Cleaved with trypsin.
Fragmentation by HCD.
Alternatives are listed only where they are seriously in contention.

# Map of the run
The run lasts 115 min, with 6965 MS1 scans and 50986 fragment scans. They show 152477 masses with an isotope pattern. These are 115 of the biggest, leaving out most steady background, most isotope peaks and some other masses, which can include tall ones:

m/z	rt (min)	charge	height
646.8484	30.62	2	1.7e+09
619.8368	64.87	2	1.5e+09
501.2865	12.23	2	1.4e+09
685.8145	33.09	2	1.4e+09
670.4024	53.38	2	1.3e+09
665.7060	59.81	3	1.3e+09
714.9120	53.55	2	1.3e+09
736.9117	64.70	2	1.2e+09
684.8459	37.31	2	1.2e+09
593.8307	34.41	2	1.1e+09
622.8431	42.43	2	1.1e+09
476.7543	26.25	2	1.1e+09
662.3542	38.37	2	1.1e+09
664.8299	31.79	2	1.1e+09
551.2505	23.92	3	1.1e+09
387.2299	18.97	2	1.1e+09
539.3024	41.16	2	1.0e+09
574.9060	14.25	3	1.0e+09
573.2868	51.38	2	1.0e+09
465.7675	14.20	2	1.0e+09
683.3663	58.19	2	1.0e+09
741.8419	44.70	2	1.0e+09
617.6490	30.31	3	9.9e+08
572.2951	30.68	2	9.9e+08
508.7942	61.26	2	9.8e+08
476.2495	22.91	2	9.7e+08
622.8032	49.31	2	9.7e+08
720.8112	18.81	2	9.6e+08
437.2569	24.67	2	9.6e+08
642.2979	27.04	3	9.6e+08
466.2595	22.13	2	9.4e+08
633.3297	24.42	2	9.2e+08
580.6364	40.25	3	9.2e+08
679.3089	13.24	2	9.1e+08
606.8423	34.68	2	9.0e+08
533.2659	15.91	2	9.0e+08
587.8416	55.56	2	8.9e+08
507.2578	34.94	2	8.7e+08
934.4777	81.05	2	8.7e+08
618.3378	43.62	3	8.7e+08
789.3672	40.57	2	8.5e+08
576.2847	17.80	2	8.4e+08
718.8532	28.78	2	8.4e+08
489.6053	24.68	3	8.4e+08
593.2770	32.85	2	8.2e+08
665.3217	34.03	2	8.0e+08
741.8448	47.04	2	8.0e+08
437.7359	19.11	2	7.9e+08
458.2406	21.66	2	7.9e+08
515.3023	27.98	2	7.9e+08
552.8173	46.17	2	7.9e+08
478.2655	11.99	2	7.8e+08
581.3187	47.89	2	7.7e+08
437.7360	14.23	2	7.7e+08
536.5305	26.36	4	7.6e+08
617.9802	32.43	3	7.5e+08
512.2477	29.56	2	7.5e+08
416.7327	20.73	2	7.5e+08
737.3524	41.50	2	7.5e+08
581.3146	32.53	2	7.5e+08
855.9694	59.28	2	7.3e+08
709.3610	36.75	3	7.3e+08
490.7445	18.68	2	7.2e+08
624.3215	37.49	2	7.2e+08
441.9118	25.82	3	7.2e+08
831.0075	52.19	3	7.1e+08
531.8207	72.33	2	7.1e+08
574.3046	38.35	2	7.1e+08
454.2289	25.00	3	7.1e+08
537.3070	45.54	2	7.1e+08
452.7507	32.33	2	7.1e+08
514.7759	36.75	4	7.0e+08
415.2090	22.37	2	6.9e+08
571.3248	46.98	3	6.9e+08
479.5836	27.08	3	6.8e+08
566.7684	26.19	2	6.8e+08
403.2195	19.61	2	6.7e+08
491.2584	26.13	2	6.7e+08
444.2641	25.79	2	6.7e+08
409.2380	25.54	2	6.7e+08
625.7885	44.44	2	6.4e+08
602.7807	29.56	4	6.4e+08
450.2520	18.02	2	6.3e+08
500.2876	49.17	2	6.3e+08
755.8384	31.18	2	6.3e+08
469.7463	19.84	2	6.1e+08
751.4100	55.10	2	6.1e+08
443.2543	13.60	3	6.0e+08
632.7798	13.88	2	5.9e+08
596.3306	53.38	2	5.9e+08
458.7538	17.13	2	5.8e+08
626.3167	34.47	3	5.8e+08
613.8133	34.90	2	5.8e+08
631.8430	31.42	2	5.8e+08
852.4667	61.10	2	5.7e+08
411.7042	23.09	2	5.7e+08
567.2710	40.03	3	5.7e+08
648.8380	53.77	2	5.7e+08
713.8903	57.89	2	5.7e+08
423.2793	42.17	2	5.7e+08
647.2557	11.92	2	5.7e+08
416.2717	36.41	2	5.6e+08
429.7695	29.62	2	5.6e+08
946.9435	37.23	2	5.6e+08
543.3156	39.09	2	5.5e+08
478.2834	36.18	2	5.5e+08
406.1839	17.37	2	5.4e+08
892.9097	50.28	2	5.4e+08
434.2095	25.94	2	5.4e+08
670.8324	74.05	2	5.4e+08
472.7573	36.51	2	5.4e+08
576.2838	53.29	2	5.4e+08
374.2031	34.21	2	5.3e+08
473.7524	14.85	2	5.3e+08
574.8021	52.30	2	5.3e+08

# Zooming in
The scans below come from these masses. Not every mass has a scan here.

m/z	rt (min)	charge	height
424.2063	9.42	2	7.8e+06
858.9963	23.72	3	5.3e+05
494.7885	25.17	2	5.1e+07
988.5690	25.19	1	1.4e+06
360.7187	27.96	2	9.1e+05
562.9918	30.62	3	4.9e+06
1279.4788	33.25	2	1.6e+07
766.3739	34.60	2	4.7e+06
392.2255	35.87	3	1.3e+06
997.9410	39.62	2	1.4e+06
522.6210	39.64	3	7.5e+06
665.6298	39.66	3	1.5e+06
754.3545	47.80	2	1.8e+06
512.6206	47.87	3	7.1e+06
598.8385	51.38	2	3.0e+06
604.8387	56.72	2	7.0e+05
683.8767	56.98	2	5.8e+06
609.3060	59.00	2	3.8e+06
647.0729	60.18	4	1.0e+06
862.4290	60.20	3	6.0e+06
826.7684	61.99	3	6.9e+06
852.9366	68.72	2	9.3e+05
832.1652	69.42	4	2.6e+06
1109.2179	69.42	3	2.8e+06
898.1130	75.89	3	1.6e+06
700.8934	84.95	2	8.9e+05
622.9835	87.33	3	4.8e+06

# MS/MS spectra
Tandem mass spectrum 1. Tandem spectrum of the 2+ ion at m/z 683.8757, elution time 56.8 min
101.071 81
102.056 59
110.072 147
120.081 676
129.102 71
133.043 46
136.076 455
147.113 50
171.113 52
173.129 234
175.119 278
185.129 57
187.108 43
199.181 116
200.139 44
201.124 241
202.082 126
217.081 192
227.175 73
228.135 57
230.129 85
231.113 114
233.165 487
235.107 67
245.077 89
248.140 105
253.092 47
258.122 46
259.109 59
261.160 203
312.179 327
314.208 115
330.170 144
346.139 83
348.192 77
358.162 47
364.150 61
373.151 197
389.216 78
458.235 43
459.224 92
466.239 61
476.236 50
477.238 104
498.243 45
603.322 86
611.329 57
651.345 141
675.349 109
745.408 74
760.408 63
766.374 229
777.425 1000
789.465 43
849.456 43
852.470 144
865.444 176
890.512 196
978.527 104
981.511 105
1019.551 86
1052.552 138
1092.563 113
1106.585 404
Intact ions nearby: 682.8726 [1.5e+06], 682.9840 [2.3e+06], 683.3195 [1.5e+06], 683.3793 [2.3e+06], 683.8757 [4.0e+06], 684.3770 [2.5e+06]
Assigned peaks: Imm-Q at 101.07 | Imm-E at 102.06 | Imm-F at 120.08 | Imm-Y at 136.08 | y1 at 175.12 | int. SE at 217.08 | a2 at 233.17 | int. FS at 235.11 | b2 at 261.16 | int. FSE-H2O at 346.14 | b3 at 348.19 | int. FSE at 364.15 | y6 2+ at 389.22 | b4-H2O at 459.22 | y3 at 466.24 | b4 at 477.24 | y6 at 777.43 | y7 at 890.51 | y8 at 1019.55 | y9 at 1106.59
Sequences that fit:
1. LFSELPTLYQR: 0.99
Further peaks fit a co-eluting peptide: QFNLVDAEYLR (2+), giving y5 at 651.35 | y6 at 766.37 | y7 at 865.44 | y8 at 978.53 | y9 at 1092.56

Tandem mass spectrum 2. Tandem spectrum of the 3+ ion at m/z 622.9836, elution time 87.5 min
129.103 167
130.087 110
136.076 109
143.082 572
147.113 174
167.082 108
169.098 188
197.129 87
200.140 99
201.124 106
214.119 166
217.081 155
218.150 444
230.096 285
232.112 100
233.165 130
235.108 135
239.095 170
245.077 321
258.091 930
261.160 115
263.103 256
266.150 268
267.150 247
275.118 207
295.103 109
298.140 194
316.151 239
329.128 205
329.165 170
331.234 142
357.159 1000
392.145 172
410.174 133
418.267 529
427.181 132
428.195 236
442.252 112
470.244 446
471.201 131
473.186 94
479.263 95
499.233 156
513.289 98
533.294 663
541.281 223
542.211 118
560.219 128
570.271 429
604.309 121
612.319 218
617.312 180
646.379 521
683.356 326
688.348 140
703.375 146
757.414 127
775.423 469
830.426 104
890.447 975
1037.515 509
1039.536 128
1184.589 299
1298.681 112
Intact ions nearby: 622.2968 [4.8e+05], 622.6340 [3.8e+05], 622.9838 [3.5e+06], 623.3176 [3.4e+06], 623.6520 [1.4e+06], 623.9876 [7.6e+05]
Assigned peaks: y1-H2O at 129.10 | y1-NH3 at 130.09 | b2 at 143.08 | y1 at 147.11 | int. AP at 169.10 | y2-H2O at 200.14 | y2-NH3 at 201.12 | b3 at 214.12 | int. DE-CO at 217.08 | y2 at 218.15 | int. PC(+57.02)-CO at 230.10 | int. LF-CO at 233.17 | int. FD-CO at 235.11 | int. DE at 245.08 | int. PC(+57.02) at 258.09 | int. LF at 261.16 | int. FD at 263.10 | y5 2+ at 267.15 | int. LDS-H2O at 298.14 | int. LDS at 316.15 | int. APC(+57.02) at 329.13 | y3 at 331.23 | int. PC(+57.02)V at 357.16 | int. FDE at 392.15 | int. FFD at 410.17 | y4 at 418.27 | int. APC(+57.02)V at 428.20 | int. PC(+57.02)VL at 470.24 | b5 at 471.20 | int. DELD at 473.19 | y5 at 533.29 | b6 at 570.27 | p-NH3 3+ at 617.31 | y6 at 646.38 | b7 at 683.36 | y7-H2O at 757.41 | y7 at 775.42 | b8 at 830.43 | y8 at 890.45 | y9 at 1037.52 | y10 at 1184.59
Sequences that fit:
1. AAAPC(+57.02)VLFFDELDSIAK: 0.99

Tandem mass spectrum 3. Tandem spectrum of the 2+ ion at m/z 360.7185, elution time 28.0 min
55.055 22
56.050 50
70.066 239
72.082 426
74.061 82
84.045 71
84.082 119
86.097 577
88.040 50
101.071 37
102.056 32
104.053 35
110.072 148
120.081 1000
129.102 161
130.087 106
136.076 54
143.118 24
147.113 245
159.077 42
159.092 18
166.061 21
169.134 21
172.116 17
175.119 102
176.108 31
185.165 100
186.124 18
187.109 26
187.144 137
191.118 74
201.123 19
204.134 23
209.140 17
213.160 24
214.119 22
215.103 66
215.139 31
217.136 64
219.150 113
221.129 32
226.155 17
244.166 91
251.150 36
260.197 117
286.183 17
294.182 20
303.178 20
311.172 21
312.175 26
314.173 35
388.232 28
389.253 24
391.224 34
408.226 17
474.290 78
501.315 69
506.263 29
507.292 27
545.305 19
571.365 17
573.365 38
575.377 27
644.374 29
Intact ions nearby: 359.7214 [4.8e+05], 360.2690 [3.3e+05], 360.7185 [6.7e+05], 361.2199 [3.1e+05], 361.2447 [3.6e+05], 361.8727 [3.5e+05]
Assigned peaks: none made
Sequences that fit: no peptide assigned

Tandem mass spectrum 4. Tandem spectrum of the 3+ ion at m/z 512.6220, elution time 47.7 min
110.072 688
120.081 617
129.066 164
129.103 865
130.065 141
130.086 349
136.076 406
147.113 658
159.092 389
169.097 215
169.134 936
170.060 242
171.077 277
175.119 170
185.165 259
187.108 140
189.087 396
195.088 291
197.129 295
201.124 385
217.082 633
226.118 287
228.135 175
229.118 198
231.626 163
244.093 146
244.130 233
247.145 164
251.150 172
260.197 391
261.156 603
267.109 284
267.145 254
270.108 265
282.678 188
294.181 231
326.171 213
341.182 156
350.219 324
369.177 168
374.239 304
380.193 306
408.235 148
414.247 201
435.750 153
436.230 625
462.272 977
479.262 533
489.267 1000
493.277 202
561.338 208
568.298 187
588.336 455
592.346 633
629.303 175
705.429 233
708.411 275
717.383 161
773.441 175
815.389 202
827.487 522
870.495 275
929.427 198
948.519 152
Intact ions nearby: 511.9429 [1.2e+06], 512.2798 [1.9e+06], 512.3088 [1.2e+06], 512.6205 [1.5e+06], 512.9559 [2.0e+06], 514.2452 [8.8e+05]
Assigned peaks: Imm-H at 110.07 | y1-H2O at 129.10 | y1-NH3 at 130.09 | y1 at 147.11 | a2 at 185.17 | y2-NH3 at 244.13 | y2 at 261.16 | b3 at 350.22 | y3 at 374.24 | int. LHE at 380.19 | b4 at 479.26 | y4 at 489.27 | int. LHEL at 493.28 | y5 at 588.34 | b5 at 592.35 | b6 at 705.43 | y6 at 717.38 | b8 at 948.52
Sequences that fit:
1. VLHELLNEVDLNK: 0.99

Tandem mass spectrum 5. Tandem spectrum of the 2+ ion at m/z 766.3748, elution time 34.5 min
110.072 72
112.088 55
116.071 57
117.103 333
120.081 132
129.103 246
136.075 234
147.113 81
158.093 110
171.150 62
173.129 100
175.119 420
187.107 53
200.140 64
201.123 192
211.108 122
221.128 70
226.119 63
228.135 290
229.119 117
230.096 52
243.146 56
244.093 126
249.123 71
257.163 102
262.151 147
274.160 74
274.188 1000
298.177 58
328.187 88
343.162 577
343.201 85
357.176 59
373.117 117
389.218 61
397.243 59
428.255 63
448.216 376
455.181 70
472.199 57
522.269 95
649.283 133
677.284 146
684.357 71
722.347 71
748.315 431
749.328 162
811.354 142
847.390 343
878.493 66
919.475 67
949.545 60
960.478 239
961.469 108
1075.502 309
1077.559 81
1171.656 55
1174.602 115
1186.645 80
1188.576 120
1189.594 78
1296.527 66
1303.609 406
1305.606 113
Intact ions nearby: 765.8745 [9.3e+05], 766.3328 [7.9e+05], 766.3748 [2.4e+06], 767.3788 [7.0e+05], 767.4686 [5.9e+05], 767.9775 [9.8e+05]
Assigned peaks: Imm-R-NH3 at 112.09 | y1-NH3 at 158.09 | y1 at 175.12 | a2 at 200.14 | int. DI-CO at 201.12 | b2-NH3 at 211.11 | b2 at 228.14 | int. DI at 229.12 | int. QD at 244.09 | y2 at 262.15 | int. DLV at 328.19 | b3 at 343.16 | int. QDI at 357.18 | y4 at 448.22 | y6 at 677.28 | b6 at 684.36 | y7 at 748.32 | y8 at 847.39 | y9 at 960.48 | y10 at 1075.50 | y11 at 1188.58 | y12 at 1303.61
Sequences that fit:
1. VQDIDLVANDGESR via the M+1 peak: 0.99

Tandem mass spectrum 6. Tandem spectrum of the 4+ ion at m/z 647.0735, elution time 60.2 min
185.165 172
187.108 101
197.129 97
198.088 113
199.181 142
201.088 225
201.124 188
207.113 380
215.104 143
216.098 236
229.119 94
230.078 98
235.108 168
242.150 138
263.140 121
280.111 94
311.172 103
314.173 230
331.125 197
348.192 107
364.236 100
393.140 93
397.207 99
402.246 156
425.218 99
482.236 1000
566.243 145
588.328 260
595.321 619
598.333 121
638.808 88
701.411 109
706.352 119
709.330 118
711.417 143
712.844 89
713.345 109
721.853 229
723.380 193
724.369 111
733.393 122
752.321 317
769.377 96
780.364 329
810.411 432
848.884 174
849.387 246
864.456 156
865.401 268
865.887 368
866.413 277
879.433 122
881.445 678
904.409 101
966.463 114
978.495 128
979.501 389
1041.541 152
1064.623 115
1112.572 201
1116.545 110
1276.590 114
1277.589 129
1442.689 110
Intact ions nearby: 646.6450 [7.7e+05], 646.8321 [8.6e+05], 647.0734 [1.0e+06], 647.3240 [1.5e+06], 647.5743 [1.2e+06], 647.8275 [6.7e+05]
Assigned peaks: int. SQ-H2O at 198.09 | int. ID-CO at 201.12 | a2 at 207.11 | int. SQ at 216.10 | int. ID at 229.12 | int. ND at 230.08 | b2 at 235.11 | int. QI at 242.15 | int. YV at 263.14 | int. DSQ at 331.13 | b3 at 348.19 | int. LLH at 364.24 | int. NDY at 393.14 | y3 at 425.22 | y4 at 482.24 | y5 at 595.32 | b5 at 598.33 | y6-NH3 at 706.35 | b6 at 711.42 | b13-H2O 2+ at 712.84 | b13-NH3 2+ at 713.35 | b13 2+ at 721.85 | y6 at 723.38 | y7 at 810.41 | b16-H2O 2+ at 879.43 | y8 at 881.45 | b9 at 1041.54 | b10 at 1112.57 | b13 at 1442.69
Sequences that fit:
1. AYLLHIDSQATNDYVASQIGSYR: 0.99

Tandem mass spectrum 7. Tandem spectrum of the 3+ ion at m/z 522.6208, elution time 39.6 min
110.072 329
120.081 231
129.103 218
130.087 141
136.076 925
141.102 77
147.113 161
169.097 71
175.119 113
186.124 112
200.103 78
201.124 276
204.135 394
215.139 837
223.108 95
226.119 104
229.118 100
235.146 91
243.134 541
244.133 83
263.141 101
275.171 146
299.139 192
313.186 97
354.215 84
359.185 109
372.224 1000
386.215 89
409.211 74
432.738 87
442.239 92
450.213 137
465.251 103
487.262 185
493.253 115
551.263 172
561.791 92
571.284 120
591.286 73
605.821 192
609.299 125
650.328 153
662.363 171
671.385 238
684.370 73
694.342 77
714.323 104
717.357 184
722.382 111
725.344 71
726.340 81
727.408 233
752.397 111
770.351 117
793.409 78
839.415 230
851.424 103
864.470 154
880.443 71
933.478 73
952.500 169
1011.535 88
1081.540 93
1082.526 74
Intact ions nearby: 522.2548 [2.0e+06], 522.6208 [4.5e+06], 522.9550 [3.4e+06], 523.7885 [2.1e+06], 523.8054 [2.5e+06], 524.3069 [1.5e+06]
Assigned peaks: Imm-H at 110.07 | Imm-F at 120.08 | y1-H2O at 129.10 | y1-NH3 at 130.09 | int. PA-CO at 141.10 | y1 at 147.11 | int. PA at 169.10 | y2-H2O at 186.12 | int. AQ at 200.10 | y2 at 204.14 | a2 at 215.14 | int. PAG at 226.12 | b2 at 243.13 | y3 at 275.17 | int. LAQ at 313.19 | y4-H2O at 354.22 | y4 at 372.22 | y9 2+ at 432.74 | y11-NH3 2+ at 561.79 | y12 2+ at 605.82 | y13 2+ at 662.36 | b6-H2O at 684.37 | y8 at 727.41 | y9 at 864.47 | y10 at 1011.54 | b10 at 1081.54
Sequences that fit:
1. LELAQFHGQGIPAGK: 0.99

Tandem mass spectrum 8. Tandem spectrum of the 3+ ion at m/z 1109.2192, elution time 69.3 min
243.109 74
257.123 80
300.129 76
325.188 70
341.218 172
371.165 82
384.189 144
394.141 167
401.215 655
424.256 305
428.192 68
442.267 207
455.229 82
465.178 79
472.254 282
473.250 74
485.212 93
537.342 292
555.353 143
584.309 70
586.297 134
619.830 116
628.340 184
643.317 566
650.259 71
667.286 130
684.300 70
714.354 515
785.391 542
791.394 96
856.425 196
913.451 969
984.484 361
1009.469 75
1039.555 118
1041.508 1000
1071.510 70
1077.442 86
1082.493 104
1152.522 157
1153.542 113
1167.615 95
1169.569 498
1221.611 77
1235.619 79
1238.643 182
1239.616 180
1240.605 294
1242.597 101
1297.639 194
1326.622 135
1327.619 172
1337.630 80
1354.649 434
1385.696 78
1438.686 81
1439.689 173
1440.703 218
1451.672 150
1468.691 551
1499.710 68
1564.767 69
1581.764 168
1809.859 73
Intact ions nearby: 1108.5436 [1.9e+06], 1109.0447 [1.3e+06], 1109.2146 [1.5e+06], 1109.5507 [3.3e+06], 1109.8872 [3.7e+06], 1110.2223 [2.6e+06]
Assigned peaks: int. QN at 243.11 | int. QQ at 257.12 | int. NGGA at 300.13 | b3 at 341.22 | int. NQQ at 371.17 | y3-NH3 at 384.19 | int. FMD at 394.14 | y3 at 401.22 | b4-H2O at 424.26 | b4 at 442.27 | y4-NH3 at 455.23 | int. AFMD at 465.18 | y4 at 472.25 | int. QNNQ at 485.21 | b5-H2O at 537.34 | b5 at 555.35 | y5 at 586.30 | y6 at 643.32 | y7 at 714.35 | y8 at 785.39 | y18 2+ at 791.39 | y9 at 856.43 | y10 at 913.45 | y11 at 984.48 | b9 at 1039.56 | y12 at 1041.51 | y23-NH3 2+ at 1071.51 | b10 at 1167.62 | y13 at 1169.57 | b11 at 1238.64 | y14 at 1240.61 | y16-NH3 at 1337.63 | y16 at 1354.65 | y17-NH3 at 1451.67 | y17 at 1468.69 | y18 at 1581.76
Sequences that fit:
1. LVQTIQNNQQAFMDLLNGGAQGAGAAAGNAPER: 0.99

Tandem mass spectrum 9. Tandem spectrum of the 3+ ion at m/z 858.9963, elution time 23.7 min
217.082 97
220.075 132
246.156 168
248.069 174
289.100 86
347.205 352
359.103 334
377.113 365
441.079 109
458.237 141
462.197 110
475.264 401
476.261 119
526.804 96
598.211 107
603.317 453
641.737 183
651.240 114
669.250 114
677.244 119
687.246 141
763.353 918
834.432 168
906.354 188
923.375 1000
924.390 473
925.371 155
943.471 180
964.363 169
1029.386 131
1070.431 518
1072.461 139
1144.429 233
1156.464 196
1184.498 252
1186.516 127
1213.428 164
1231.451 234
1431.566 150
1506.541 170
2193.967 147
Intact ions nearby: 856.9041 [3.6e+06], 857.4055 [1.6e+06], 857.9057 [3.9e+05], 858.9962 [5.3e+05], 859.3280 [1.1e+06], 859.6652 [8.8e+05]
Assigned peaks: int. SE at 217.08 | a2 at 220.08 | y2 at 246.16 | b2 at 248.07 | y3 at 347.21 | b3-H2O at 359.10 | b3 at 377.11 | y4-NH3 at 458.24 | y7 2+ at 462.20 | y4 at 475.26 | y5 at 603.32 | b12-H2O 2+ at 687.25 | y6 at 763.35 | y7-NH3 at 906.35 | y7 at 923.38 | y15 2+ at 964.36 | b9 at 1029.39 | y8 at 1070.43 | b10 at 1144.43 | y9 at 1184.50 | b11-H2O at 1213.43 | b11 at 1231.45 | y11 at 1431.57
Sequences that fit:
1. C(+57.02)SEVATHDEDSC(+57.02)NFC(+57.02)C(+57.02)QQTAR: 0.99

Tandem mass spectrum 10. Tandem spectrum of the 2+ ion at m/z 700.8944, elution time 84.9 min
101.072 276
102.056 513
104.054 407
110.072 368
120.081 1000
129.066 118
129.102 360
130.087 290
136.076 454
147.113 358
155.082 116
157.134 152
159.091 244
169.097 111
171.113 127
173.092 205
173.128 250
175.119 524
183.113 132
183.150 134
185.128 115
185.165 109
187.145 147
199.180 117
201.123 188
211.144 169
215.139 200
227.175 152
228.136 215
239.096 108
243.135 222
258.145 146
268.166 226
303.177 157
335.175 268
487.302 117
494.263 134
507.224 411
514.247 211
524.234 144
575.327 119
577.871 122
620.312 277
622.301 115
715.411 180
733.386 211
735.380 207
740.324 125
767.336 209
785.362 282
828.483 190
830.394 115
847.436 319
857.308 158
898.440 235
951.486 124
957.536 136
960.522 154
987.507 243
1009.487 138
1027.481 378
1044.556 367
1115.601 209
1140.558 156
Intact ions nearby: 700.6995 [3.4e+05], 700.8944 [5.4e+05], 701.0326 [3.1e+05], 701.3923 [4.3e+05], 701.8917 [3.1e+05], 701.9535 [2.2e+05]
Assigned peaks: Imm-Q at 101.07 | Imm-E at 102.06 | b2-H2O at 155.08 | b2 at 173.09 | y1 at 175.12 | b3-H2O at 268.17 | y2 at 303.18 | y4 at 487.30 | y6 at 715.41 | y7 at 828.48 | y8 at 957.54 | y9 at 1044.56 | y10 at 1115.60
Sequences that fit:
1. ATIASEIVELAQR: 0.99

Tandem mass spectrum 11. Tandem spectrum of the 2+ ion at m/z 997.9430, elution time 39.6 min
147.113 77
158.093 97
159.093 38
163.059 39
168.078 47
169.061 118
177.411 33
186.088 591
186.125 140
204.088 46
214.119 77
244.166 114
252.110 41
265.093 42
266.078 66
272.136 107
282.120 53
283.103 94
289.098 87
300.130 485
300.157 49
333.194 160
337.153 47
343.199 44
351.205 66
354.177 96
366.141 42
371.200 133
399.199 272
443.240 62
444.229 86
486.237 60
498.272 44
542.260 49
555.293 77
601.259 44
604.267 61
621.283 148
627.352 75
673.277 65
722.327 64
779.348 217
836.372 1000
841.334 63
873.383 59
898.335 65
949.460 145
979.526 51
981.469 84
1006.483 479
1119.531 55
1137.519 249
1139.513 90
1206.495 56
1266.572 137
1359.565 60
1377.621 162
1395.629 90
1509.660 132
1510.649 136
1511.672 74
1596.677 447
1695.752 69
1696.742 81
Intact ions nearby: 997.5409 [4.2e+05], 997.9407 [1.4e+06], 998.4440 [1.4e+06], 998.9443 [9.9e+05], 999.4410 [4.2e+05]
Assigned peaks: y1 at 147.11 | a2 at 158.09 | Imm-W at 159.09 | b2-H2O at 168.08 | b2-NH3 at 169.06 | b2 at 186.09 | int. NV-CO at 186.13 | int. NV at 214.12 | a3 at 272.14 | b3-H2O at 282.12 | b3-NH3 at 283.10 | int. C(+57.02)Q at 289.10 | b3 at 300.13 | y2 at 333.19 | b4 at 399.20 | y3-H2O at 443.24 | y3-NH3 at 444.23 | b5 at 486.24 | b6 at 601.26 | y4 at 621.28 | y5 at 722.33 | y6 at 779.35 | y7 at 836.37 | b8-NH3 at 841.33 | y8 at 949.46 | y9 at 1006.48 | y10 at 1137.52 | y11 at 1266.57 | y13 at 1509.66 | y14 at 1596.68 | y15 at 1695.75 | y15 13C at 1696.74
Sequences that fit:
1. NANVSDQEMGIGGTC(+57.02)QWK: 0.99

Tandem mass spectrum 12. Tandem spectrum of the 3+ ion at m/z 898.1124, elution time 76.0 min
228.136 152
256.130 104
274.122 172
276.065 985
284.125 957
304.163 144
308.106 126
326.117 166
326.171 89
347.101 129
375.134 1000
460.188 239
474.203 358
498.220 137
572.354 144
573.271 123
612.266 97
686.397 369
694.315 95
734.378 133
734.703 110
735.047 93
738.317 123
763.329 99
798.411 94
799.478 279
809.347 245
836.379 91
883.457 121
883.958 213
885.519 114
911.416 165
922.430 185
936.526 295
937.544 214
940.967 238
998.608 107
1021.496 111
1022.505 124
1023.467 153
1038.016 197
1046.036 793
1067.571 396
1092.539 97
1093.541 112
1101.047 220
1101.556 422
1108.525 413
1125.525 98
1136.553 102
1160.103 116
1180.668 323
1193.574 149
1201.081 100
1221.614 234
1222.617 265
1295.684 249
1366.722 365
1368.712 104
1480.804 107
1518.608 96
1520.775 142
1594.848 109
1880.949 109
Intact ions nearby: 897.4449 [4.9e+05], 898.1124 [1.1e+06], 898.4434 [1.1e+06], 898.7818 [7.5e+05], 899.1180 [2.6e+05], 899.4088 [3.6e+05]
Assigned peaks: int. VQ at 228.14 | b2 at 276.07 | int. PID at 326.17 | b3 at 375.13 | b4 at 474.20 | int. PIDGD at 498.22 | y5 at 572.35 | int. PIDGDN at 612.27 | y6 at 686.40 | y7 at 799.48 | y16 2+ at 883.46 | y16 2+ 13C at 883.96 | y8 at 936.53 | y17 2+ at 940.97 | y19 2+ at 1046.04 | y9 at 1067.57 | y20-H2O 2+ at 1101.05 | y20-NH3 2+ at 1101.56 | y10 at 1180.67 | y11 at 1295.68 | y12 at 1366.72 | y17 at 1880.95
Sequences that fit:
1. DC(+57.02)VVQPIDGDNLADIMHINGINIR: 0.99

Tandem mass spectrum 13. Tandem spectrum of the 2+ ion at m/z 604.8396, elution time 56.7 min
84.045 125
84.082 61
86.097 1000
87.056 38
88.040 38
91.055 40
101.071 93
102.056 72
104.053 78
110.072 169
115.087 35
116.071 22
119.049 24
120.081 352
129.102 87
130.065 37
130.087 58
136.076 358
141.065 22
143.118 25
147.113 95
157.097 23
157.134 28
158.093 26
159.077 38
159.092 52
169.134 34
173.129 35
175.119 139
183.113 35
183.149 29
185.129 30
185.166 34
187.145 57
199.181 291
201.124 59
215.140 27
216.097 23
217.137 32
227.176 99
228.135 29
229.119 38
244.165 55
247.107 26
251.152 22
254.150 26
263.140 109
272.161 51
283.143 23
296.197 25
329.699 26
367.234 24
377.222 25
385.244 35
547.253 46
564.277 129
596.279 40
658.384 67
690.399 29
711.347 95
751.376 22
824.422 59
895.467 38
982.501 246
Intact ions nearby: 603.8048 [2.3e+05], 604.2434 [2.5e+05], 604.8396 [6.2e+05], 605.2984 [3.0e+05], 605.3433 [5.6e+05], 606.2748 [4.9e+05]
Assigned peaks: Imm-E-H2O at 84.05 | Imm-L/I at 86.10 | Imm-E at 102.06 | Imm-F at 120.08 | Imm-Y at 136.08 | int. SA-H2O at 141.07 | int. AL-CO at 157.13 | y1-NH3 at 158.09 | int. SA at 159.08 | int. IS-CO at 173.13 | y1 at 175.12 | int. IS-H2O at 183.11 | int. AL at 185.13 | a2 at 199.18 | int. IS at 201.12 | b2 at 227.18 | int. ISA-H2O at 254.15 | int. ISA at 272.16 | b3-H2O at 296.20 | b4-H2O at 367.23 | b4 at 385.24 | y4-NH3 at 547.25 | y4 at 564.28 | y5 at 711.35 | y7 at 895.47 | y8 at 982.50
Sequences that fit:
1. LISALFPYER: 0.99

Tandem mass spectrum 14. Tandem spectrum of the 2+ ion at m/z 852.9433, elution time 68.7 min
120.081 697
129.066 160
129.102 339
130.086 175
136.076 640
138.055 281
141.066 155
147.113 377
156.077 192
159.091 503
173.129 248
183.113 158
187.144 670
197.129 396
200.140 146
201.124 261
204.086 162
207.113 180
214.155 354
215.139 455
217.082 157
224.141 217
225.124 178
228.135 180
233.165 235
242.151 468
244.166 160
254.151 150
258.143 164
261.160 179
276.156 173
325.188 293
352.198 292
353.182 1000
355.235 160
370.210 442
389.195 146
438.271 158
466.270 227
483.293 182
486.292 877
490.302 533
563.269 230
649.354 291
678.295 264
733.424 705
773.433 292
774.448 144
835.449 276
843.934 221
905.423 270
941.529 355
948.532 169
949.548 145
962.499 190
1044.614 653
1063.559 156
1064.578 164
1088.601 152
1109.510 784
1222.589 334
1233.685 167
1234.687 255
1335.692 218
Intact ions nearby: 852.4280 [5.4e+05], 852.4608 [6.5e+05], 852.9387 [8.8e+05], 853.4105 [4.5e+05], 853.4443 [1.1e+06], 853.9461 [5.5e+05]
Assigned peaks: Imm-F at 120.08 | y1-H2O at 129.10 | y1-NH3 at 130.09 | y1 at 147.11 | a2 at 214.16 | b2-H2O at 224.14 | b2-NH3 at 225.12 | b2 at 242.15 | y2-H2O at 258.14 | y2 at 276.16 | b3-H2O at 352.20 | b3-NH3 at 353.18 | int. LQL at 355.24 | b3 at 370.21 | b4-NH3 at 466.27 | b4 at 483.29 | y5 at 563.27 | y6 at 678.30 | p-H2O 2+ at 843.93 | y8 at 905.42 | y10 at 1109.51 | y11 at 1222.59 | y12 at 1335.69
Sequences that fit:
1. QLQLLGFNIDADTEK: 0.99

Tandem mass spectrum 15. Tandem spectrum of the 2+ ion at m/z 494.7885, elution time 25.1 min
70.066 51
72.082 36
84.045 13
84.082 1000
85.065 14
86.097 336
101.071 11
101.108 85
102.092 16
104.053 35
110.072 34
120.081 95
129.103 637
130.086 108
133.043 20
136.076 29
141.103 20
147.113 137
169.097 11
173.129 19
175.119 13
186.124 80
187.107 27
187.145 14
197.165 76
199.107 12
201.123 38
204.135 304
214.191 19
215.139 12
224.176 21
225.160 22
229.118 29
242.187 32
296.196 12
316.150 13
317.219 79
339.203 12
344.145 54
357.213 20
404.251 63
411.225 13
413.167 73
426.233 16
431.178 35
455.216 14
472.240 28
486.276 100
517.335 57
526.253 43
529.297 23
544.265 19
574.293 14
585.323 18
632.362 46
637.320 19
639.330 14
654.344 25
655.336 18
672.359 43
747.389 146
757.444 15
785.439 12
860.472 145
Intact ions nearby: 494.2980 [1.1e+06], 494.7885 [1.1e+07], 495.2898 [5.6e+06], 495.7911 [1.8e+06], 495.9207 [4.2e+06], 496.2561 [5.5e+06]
Assigned peaks: Imm-K-NH3 at 84.08 | Imm-L/I at 86.10 | a1 at 101.11 | y1-H2O at 129.10 | y1-NH3 at 130.09 | y1 at 147.11 | int. LS-CO at 173.13 | y2-H2O at 186.12 | y2-NH3 at 187.11 | int. LS at 201.12 | y2 at 204.14 | a2 at 214.19 | b2-H2O at 224.18 | b2-NH3 at 225.16 | int. LD at 229.12 | b2 at 242.19 | int. DLS at 316.15 | y3 at 317.22 | b3-H2O at 339.20 | int. LDD at 344.15 | b3 at 357.21 | y4 at 404.25 | int. DDLS at 431.18 | b4-NH3 at 455.22 | b4 at 472.24 | p-NH3 2+ at 486.28 | y5 at 517.34 | b5 at 585.32 | y6 at 632.36 | b6-H2O at 654.34 | b6-NH3 at 655.34 | b6 at 672.36 | y7 at 747.39 | a7 at 757.44 | b7 at 785.44 | y8 at 860.47
Sequences that fit:
1. KLDDLSIGK: 0.99

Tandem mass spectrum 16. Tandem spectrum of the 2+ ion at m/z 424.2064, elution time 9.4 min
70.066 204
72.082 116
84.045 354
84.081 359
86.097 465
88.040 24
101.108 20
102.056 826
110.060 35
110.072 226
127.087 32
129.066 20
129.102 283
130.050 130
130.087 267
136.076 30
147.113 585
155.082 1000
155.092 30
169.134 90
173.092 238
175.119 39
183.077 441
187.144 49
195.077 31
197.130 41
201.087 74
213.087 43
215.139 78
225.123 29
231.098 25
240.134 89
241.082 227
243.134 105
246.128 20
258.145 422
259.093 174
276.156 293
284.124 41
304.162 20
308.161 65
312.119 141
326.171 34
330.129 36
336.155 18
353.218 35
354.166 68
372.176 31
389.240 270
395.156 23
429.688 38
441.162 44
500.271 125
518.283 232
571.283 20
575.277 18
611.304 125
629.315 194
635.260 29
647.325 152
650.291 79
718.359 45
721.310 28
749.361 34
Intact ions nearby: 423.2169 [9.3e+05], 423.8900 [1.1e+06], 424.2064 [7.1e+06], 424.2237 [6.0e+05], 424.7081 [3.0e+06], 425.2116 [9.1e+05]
Assigned peaks: Imm-E-H2O at 84.05 | Imm-K-NH3 at 84.08 | Imm-L/I at 86.10 | Imm-K at 101.11 | a1 at 102.06 | y1-H2O at 129.10 | y1-NH3 at 130.09 | y1 at 147.11 | a2 at 173.09 | b2-H2O at 183.08 | b2 at 201.09 | int. EL-CO at 215.14 | int. EL-H2O at 225.12 | int. EE-CO at 231.10 | int. EE-H2O at 241.08 | int. EL at 243.13 | y2-H2O at 258.15 | int. EE at 259.09 | y2 at 276.16 | b3-H2O at 312.12 | b3 at 330.13 | int. EEL-H2O at 354.17 | int. EEL at 372.18 | y3 at 389.24 | b4-H2O at 441.16 | y4-H2O at 500.27 | y4 at 518.28 | y5-H2O at 629.32 | y5 at 647.33 | y6 at 718.36
Sequences that fit:
1. EAEELEK: 0.50
2. EAEEIEK: 0.50

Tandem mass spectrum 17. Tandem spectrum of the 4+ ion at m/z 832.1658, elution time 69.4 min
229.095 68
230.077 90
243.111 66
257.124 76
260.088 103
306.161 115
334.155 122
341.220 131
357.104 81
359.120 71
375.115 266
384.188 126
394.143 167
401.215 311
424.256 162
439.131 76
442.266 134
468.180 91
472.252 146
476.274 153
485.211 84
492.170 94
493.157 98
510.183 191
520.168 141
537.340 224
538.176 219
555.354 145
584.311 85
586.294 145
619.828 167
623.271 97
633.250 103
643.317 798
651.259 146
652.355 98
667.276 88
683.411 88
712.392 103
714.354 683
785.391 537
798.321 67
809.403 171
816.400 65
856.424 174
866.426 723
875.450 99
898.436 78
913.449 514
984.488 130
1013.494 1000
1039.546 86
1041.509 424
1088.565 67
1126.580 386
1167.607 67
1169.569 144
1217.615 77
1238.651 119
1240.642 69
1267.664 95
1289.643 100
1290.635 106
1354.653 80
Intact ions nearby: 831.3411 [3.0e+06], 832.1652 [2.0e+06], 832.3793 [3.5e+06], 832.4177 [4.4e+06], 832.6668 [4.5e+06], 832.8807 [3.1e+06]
Same neutral mass as scan 8, at another charge and at about the same time. Recurring here: scan 8's y7, y8, y9, y10, y11, y12, y13 and y16.
Assigned peaks: int. NN at 229.10 | int. QN at 243.11 | int. QQ at 257.12 | b3 at 341.22 | y3-NH3 at 384.19 | int. FMD at 394.14 | y3 at 401.22 | b4-H2O at 424.26 | b4 at 442.27 | y4 at 472.25 | int. QNNQ at 485.21 | b5-H2O at 537.34 | b5 at 555.35 | y5 at 586.29 | y6 at 643.32 | b6 at 683.41 | y7 at 714.35 | y8 at 785.39 | y9 at 856.42 | y10 at 913.45 | y11 at 984.49 | b9 at 1039.55 | y12 at 1041.51 | b10 at 1167.61 | y13 at 1169.57 | b11 at 1238.65 | y16 at 1354.65
Sequences that fit:
1. LVQTIQNNQQAFMDLLNGGAQGAGAAAGNAPER: 0.99
Further peaks fit a co-eluting peptide: SGDDYLFGGFESLEK (2+), giving b3 at 260.09 | b4 at 375.12 | y4 at 476.27 | b5 at 538.18 | b6 at 651.26 | y7 at 809.40 | y8 at 866.43 | y9 at 1013.49 | y10 at 1126.58 | y11 at 1289.64

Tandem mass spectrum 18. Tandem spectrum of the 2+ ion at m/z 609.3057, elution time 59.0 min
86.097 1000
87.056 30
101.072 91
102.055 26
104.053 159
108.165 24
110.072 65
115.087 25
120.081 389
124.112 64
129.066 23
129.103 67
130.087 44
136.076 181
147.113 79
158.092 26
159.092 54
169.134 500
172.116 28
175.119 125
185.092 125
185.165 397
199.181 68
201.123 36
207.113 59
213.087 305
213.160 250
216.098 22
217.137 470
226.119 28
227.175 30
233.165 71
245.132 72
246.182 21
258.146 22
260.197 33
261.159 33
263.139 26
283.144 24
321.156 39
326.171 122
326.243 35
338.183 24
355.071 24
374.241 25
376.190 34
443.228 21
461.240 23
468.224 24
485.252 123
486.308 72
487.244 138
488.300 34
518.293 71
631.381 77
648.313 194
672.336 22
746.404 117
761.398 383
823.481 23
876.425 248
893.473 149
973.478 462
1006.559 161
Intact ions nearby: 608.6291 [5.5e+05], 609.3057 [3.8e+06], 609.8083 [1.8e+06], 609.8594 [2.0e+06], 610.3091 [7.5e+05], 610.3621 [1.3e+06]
Assigned peaks: Imm-L/I at 86.10 | Imm-M at 104.05 | Imm-F at 120.08 | Imm-Y at 136.08 | y1-NH3 at 158.09 | y1 at 175.12 | int. PD-CO at 185.09 | int. PD at 213.09 | a2 at 217.14 | b2 at 245.13 | y2-NH3 at 321.16 | int. PDL at 326.17 | y2 at 338.18 | y3-NH3 at 468.22 | y3 at 485.25 | y7 2+ at 487.24 | y4 at 648.31 | y5 at 761.40 | y6 at 876.43 | y7 at 973.48
Sequences that fit:
1. IMPDLYFYR: 0.99

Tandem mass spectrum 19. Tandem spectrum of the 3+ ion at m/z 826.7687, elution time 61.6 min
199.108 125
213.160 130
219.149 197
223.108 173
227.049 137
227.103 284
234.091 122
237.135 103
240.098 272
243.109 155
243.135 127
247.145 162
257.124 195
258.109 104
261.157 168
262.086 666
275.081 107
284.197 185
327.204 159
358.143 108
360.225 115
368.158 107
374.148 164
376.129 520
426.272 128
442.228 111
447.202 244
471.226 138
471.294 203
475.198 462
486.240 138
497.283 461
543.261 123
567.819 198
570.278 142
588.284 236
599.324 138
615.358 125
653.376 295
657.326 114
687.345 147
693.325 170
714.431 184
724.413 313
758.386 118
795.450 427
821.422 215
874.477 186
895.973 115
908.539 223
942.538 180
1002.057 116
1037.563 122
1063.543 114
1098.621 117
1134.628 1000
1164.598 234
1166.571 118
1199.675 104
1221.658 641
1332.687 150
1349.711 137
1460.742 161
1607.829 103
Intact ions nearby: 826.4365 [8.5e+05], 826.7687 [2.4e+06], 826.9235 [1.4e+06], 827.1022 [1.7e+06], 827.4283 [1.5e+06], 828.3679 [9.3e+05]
Assigned peaks: int. PE-CO at 199.11 | int. VL at 213.16 | int. PE at 227.10 | a2 at 234.09 | int. VH at 237.14 | int. EQ-H2O at 240.10 | int. LE at 243.14 | int. QQ at 257.12 | int. EQ at 258.11 | y2 at 261.16 | b2 at 262.09 | int. C(+57.02)N at 275.08 | int. LVA at 284.20 | int. NVL at 327.20 | y3 at 360.23 | int. C(+57.02)NV at 374.15 | b3 at 376.13 | int. NVLV at 426.27 | int. ALEQ at 442.23 | a4 at 447.20 | b4 at 475.20 | y4 at 497.28 | y11 2+ at 567.82 | b5-H2O at 570.28 | b5 at 588.28 | y6 at 653.38 | b6 at 687.35 | y7 at 724.41 | b7 at 758.39 | y8 at 795.45 | y17 2+ at 895.97 | y9 at 908.54 | y19 2+ at 1002.06 | y10 at 1037.56 | y11 at 1134.63 | y12 at 1221.66 | y13-NH3 at 1332.69 | y13 at 1349.71 | y14-NH3 at 1460.74
Sequences that fit:
1. TC(+57.02)NVLVALEQQSPEIAAGVHVNK via the M+1 peak: 0.90
Further peaks fit a co-eluting peptide: LQVEHTVTEEITGVDLVQAQIR (3+), giving y5 at 615.36 | y6 at 714.43 | y8 at 942.54 | b10 at 1166.57 | y11 at 1199.68

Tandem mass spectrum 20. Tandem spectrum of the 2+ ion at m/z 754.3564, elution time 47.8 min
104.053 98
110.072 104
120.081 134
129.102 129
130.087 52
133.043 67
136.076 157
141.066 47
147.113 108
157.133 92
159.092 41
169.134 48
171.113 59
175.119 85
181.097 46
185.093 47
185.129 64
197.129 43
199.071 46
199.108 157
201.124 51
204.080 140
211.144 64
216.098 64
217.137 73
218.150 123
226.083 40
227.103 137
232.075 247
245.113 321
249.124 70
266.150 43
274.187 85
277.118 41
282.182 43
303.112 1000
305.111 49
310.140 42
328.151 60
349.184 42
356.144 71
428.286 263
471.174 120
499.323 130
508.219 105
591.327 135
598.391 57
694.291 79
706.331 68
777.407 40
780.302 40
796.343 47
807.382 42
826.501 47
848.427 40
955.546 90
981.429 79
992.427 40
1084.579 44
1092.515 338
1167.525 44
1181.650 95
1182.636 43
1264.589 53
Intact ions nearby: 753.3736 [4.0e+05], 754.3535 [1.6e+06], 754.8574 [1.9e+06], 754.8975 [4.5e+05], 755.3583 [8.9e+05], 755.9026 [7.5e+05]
Assigned peaks: y1-H2O at 129.10 | y1-NH3 at 130.09 | a1 at 133.04 | y1 at 147.11 | Imm-W at 159.09 | a2 at 204.08 | b2 at 232.08 | int. AIP at 282.18 | b3 at 303.11 | y4 at 508.22 | y5 at 694.29 | y6 at 807.38 | y9 at 1092.52
Sequences that fit:
1. C(+57.02)AAIPTSLWC(+57.02)SNK: 0.99

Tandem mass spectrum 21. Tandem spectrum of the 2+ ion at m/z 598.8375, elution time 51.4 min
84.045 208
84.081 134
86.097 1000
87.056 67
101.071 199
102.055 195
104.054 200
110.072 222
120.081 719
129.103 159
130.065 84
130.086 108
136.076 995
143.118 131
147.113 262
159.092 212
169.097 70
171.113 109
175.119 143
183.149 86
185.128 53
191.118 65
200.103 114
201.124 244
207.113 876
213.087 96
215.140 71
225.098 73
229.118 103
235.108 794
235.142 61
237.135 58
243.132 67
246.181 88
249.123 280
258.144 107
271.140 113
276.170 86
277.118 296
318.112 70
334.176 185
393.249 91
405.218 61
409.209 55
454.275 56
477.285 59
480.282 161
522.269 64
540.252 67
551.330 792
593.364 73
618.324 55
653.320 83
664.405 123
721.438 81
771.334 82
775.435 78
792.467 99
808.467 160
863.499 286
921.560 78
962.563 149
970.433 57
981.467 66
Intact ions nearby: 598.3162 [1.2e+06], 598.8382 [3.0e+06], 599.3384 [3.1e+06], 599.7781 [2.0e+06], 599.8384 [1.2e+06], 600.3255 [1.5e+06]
Assigned peaks: Imm-Q-NH3 at 84.05 | Imm-K-NH3 at 84.08 | Imm-L/I at 86.10 | Imm-Q at 101.07 | Imm-F at 120.08 | y1-H2O at 129.10 | y1-NH3 at 130.09 | Imm-Y at 136.08 | int. VA-CO at 143.12 | y1 at 147.11 | int. VA at 171.11 | int. AL at 185.13 | int. AQ at 200.10 | int. LS at 201.12 | a2 at 207.11 | b2 at 235.11 | y2 at 246.18 | int. AQA at 271.14 | b3 at 334.18 | y3 at 393.25 | b4 at 405.22 | y4 at 480.28 | y5 at 593.36 | y6 at 664.41 | y7-NH3 at 775.44 | y7 at 792.47 | y8 at 863.50 | y9 at 962.56
Sequences that fit:
1. AYVAQALSFVK: 0.99

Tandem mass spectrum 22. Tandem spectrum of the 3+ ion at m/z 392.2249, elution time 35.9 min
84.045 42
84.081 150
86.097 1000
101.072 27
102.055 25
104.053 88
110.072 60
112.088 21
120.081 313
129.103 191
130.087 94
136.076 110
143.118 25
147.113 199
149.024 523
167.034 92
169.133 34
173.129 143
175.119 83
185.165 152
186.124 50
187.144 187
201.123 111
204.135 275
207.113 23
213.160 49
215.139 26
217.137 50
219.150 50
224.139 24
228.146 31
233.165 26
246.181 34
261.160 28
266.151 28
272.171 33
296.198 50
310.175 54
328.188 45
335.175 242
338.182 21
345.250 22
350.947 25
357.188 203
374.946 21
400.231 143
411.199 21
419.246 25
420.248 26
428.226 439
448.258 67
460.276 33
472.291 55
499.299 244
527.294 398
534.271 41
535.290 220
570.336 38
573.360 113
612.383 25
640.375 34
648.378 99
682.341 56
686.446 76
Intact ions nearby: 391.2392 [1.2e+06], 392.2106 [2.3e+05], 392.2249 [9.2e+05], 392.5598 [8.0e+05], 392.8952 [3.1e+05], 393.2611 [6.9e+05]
Assigned peaks: Imm-E-H2O at 84.05 | Imm-K-NH3 at 84.08 | Imm-L/I at 86.10 | Imm-E at 102.06 | Imm-M at 104.05 | Imm-R-NH3 at 112.09 | y1-H2O at 129.10 | y1-NH3 at 130.09 | y1 at 147.11 | int. LS-CO at 173.13 | int. VL-CO at 185.17 | y2-H2O at 186.12 | int. LS at 201.12 | y2 at 204.14 | int. VL at 213.16 | b2 at 228.15 | y3 at 335.18 | b3 at 357.19 | a4 at 400.23 | b4-NH3 at 411.20 | b4 at 428.23 | y4 at 448.26 | a5 at 499.30 | b5 at 527.29 | y5 at 535.29 | a6 at 612.38 | b6 at 640.38 | y6 at 648.38
Sequences that fit:
1. RAEAVLSLMGK: 0.99

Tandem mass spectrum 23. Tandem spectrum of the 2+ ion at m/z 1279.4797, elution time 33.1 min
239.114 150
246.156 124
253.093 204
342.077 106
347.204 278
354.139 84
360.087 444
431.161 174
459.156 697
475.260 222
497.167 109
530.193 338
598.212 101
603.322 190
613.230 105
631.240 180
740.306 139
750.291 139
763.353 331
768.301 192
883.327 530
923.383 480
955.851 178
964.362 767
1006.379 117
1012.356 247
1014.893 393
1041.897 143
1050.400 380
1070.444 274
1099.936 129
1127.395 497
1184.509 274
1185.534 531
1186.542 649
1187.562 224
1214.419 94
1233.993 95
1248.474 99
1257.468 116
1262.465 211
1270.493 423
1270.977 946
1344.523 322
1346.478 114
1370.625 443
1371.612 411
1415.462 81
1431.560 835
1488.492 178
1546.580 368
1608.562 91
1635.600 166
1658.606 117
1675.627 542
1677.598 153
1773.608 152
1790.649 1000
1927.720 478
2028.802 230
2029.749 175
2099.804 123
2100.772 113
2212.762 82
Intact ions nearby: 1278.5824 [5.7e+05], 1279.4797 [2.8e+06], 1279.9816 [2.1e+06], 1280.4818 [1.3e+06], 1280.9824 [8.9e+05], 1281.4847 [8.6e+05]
Against scan 9, this peptide measures about 17.02 Da lighter. Shared peaks include that scan's y4, y5, y6, y7, y8, y9, y11 and y15 2+. Shifted by that mass: that scan's b3 to 360.09, b9 to 1012.36, b10 to 1127.40, b11 to 1214.42.
Assigned peaks: int. TH at 239.11 | y2 at 246.16 | int. HD at 253.09 | b3-H2O at 342.08 | y3 at 347.20 | int. THD at 354.14 | b3 at 360.09 | a4 at 431.16 | b4 at 459.16 | y4 at 475.26 | int. HDED at 497.17 | b5 at 530.19 | y5 at 603.32 | b6-H2O at 613.23 | b6 at 631.24 | a7 at 740.31 | b7-H2O at 750.29 | y6 at 763.35 | b7 at 768.30 | b8 at 883.33 | y7 at 923.38 | y15-NH3 2+ at 955.85 | y15 2+ at 964.36 | y16-NH3 2+ at 1006.38 | b9 at 1012.36 | y16 2+ at 1014.89 | y17-NH3 2+ at 1041.90 | y17 2+ at 1050.40 | y8 at 1070.44 | y18 2+ at 1099.94 | b10 at 1127.40 | y9 at 1184.51 | b11 at 1214.42 | p-NH3 2+ at 1270.98 | y10 at 1344.52 | y11 at 1431.56 | b13 at 1488.49 | y12 at 1546.58 | y13-NH3 at 1658.61 | y13 at 1675.63 | y14-NH3 at 1773.61 | y14 at 1790.65 | y15 at 1927.72 | y17 at 2099.80
Sequences that fit:
1. C(+39.99)SEVATHDEDSC(+57.02)NFC(+57.02)C(+57.02)QQTAR: 0.70

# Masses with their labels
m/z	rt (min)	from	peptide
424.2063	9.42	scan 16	EAEELEK (I or L uncertain)
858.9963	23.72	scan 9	C(+57.02)SEVATHDEDSC(+57.02)NFC(+57.02)C(+57.02)QQTAR
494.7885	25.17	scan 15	KLDDLSIGK
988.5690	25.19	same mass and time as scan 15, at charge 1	KLDDLSIGK
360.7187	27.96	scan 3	unassigned
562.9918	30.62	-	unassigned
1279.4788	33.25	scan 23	C(+39.99)SEVATHDEDSC(+57.02)NFC(+57.02)C(+57.02)QQTAR (uncertain)
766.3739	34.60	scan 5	VQDIDLVANDGESR via the M+1 peak
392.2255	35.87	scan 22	RAEAVLSLMGK
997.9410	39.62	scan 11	NANVSDQEMGIGGTC(+57.02)QWK
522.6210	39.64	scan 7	LELAQFHGQGIPAGK
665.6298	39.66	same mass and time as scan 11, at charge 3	NANVSDQEMGIGGTC(+57.02)QWK
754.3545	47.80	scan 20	C(+57.02)AAIPTSLWC(+57.02)SNK
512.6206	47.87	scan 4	VLHELLNEVDLNK
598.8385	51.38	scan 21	AYVAQALSFVK
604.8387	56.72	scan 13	LISALFPYER
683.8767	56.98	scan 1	LFSELPTLYQR
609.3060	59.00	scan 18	IMPDLYFYR
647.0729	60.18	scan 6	AYLLHIDSQATNDYVASQIGSYR
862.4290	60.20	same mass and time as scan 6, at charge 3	AYLLHIDSQATNDYVASQIGSYR
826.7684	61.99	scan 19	TC(+57.02)NVLVALEQQSPEIAAGVHVNK via the M+1 peak
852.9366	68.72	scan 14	QLQLLGFNIDADTEK
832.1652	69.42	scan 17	LVQTIQNNQQAFMDLLNGGAQGAGAAAGNAPER
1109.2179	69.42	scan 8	LVQTIQNNQQAFMDLLNGGAQGAGAAAGNAPER
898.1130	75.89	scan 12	DC(+57.02)VVQPIDGDNLADIMHINGINIR
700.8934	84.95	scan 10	ATIASEIVELAQR
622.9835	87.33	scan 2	AAAPC(+57.02)VLFFDELDSIAK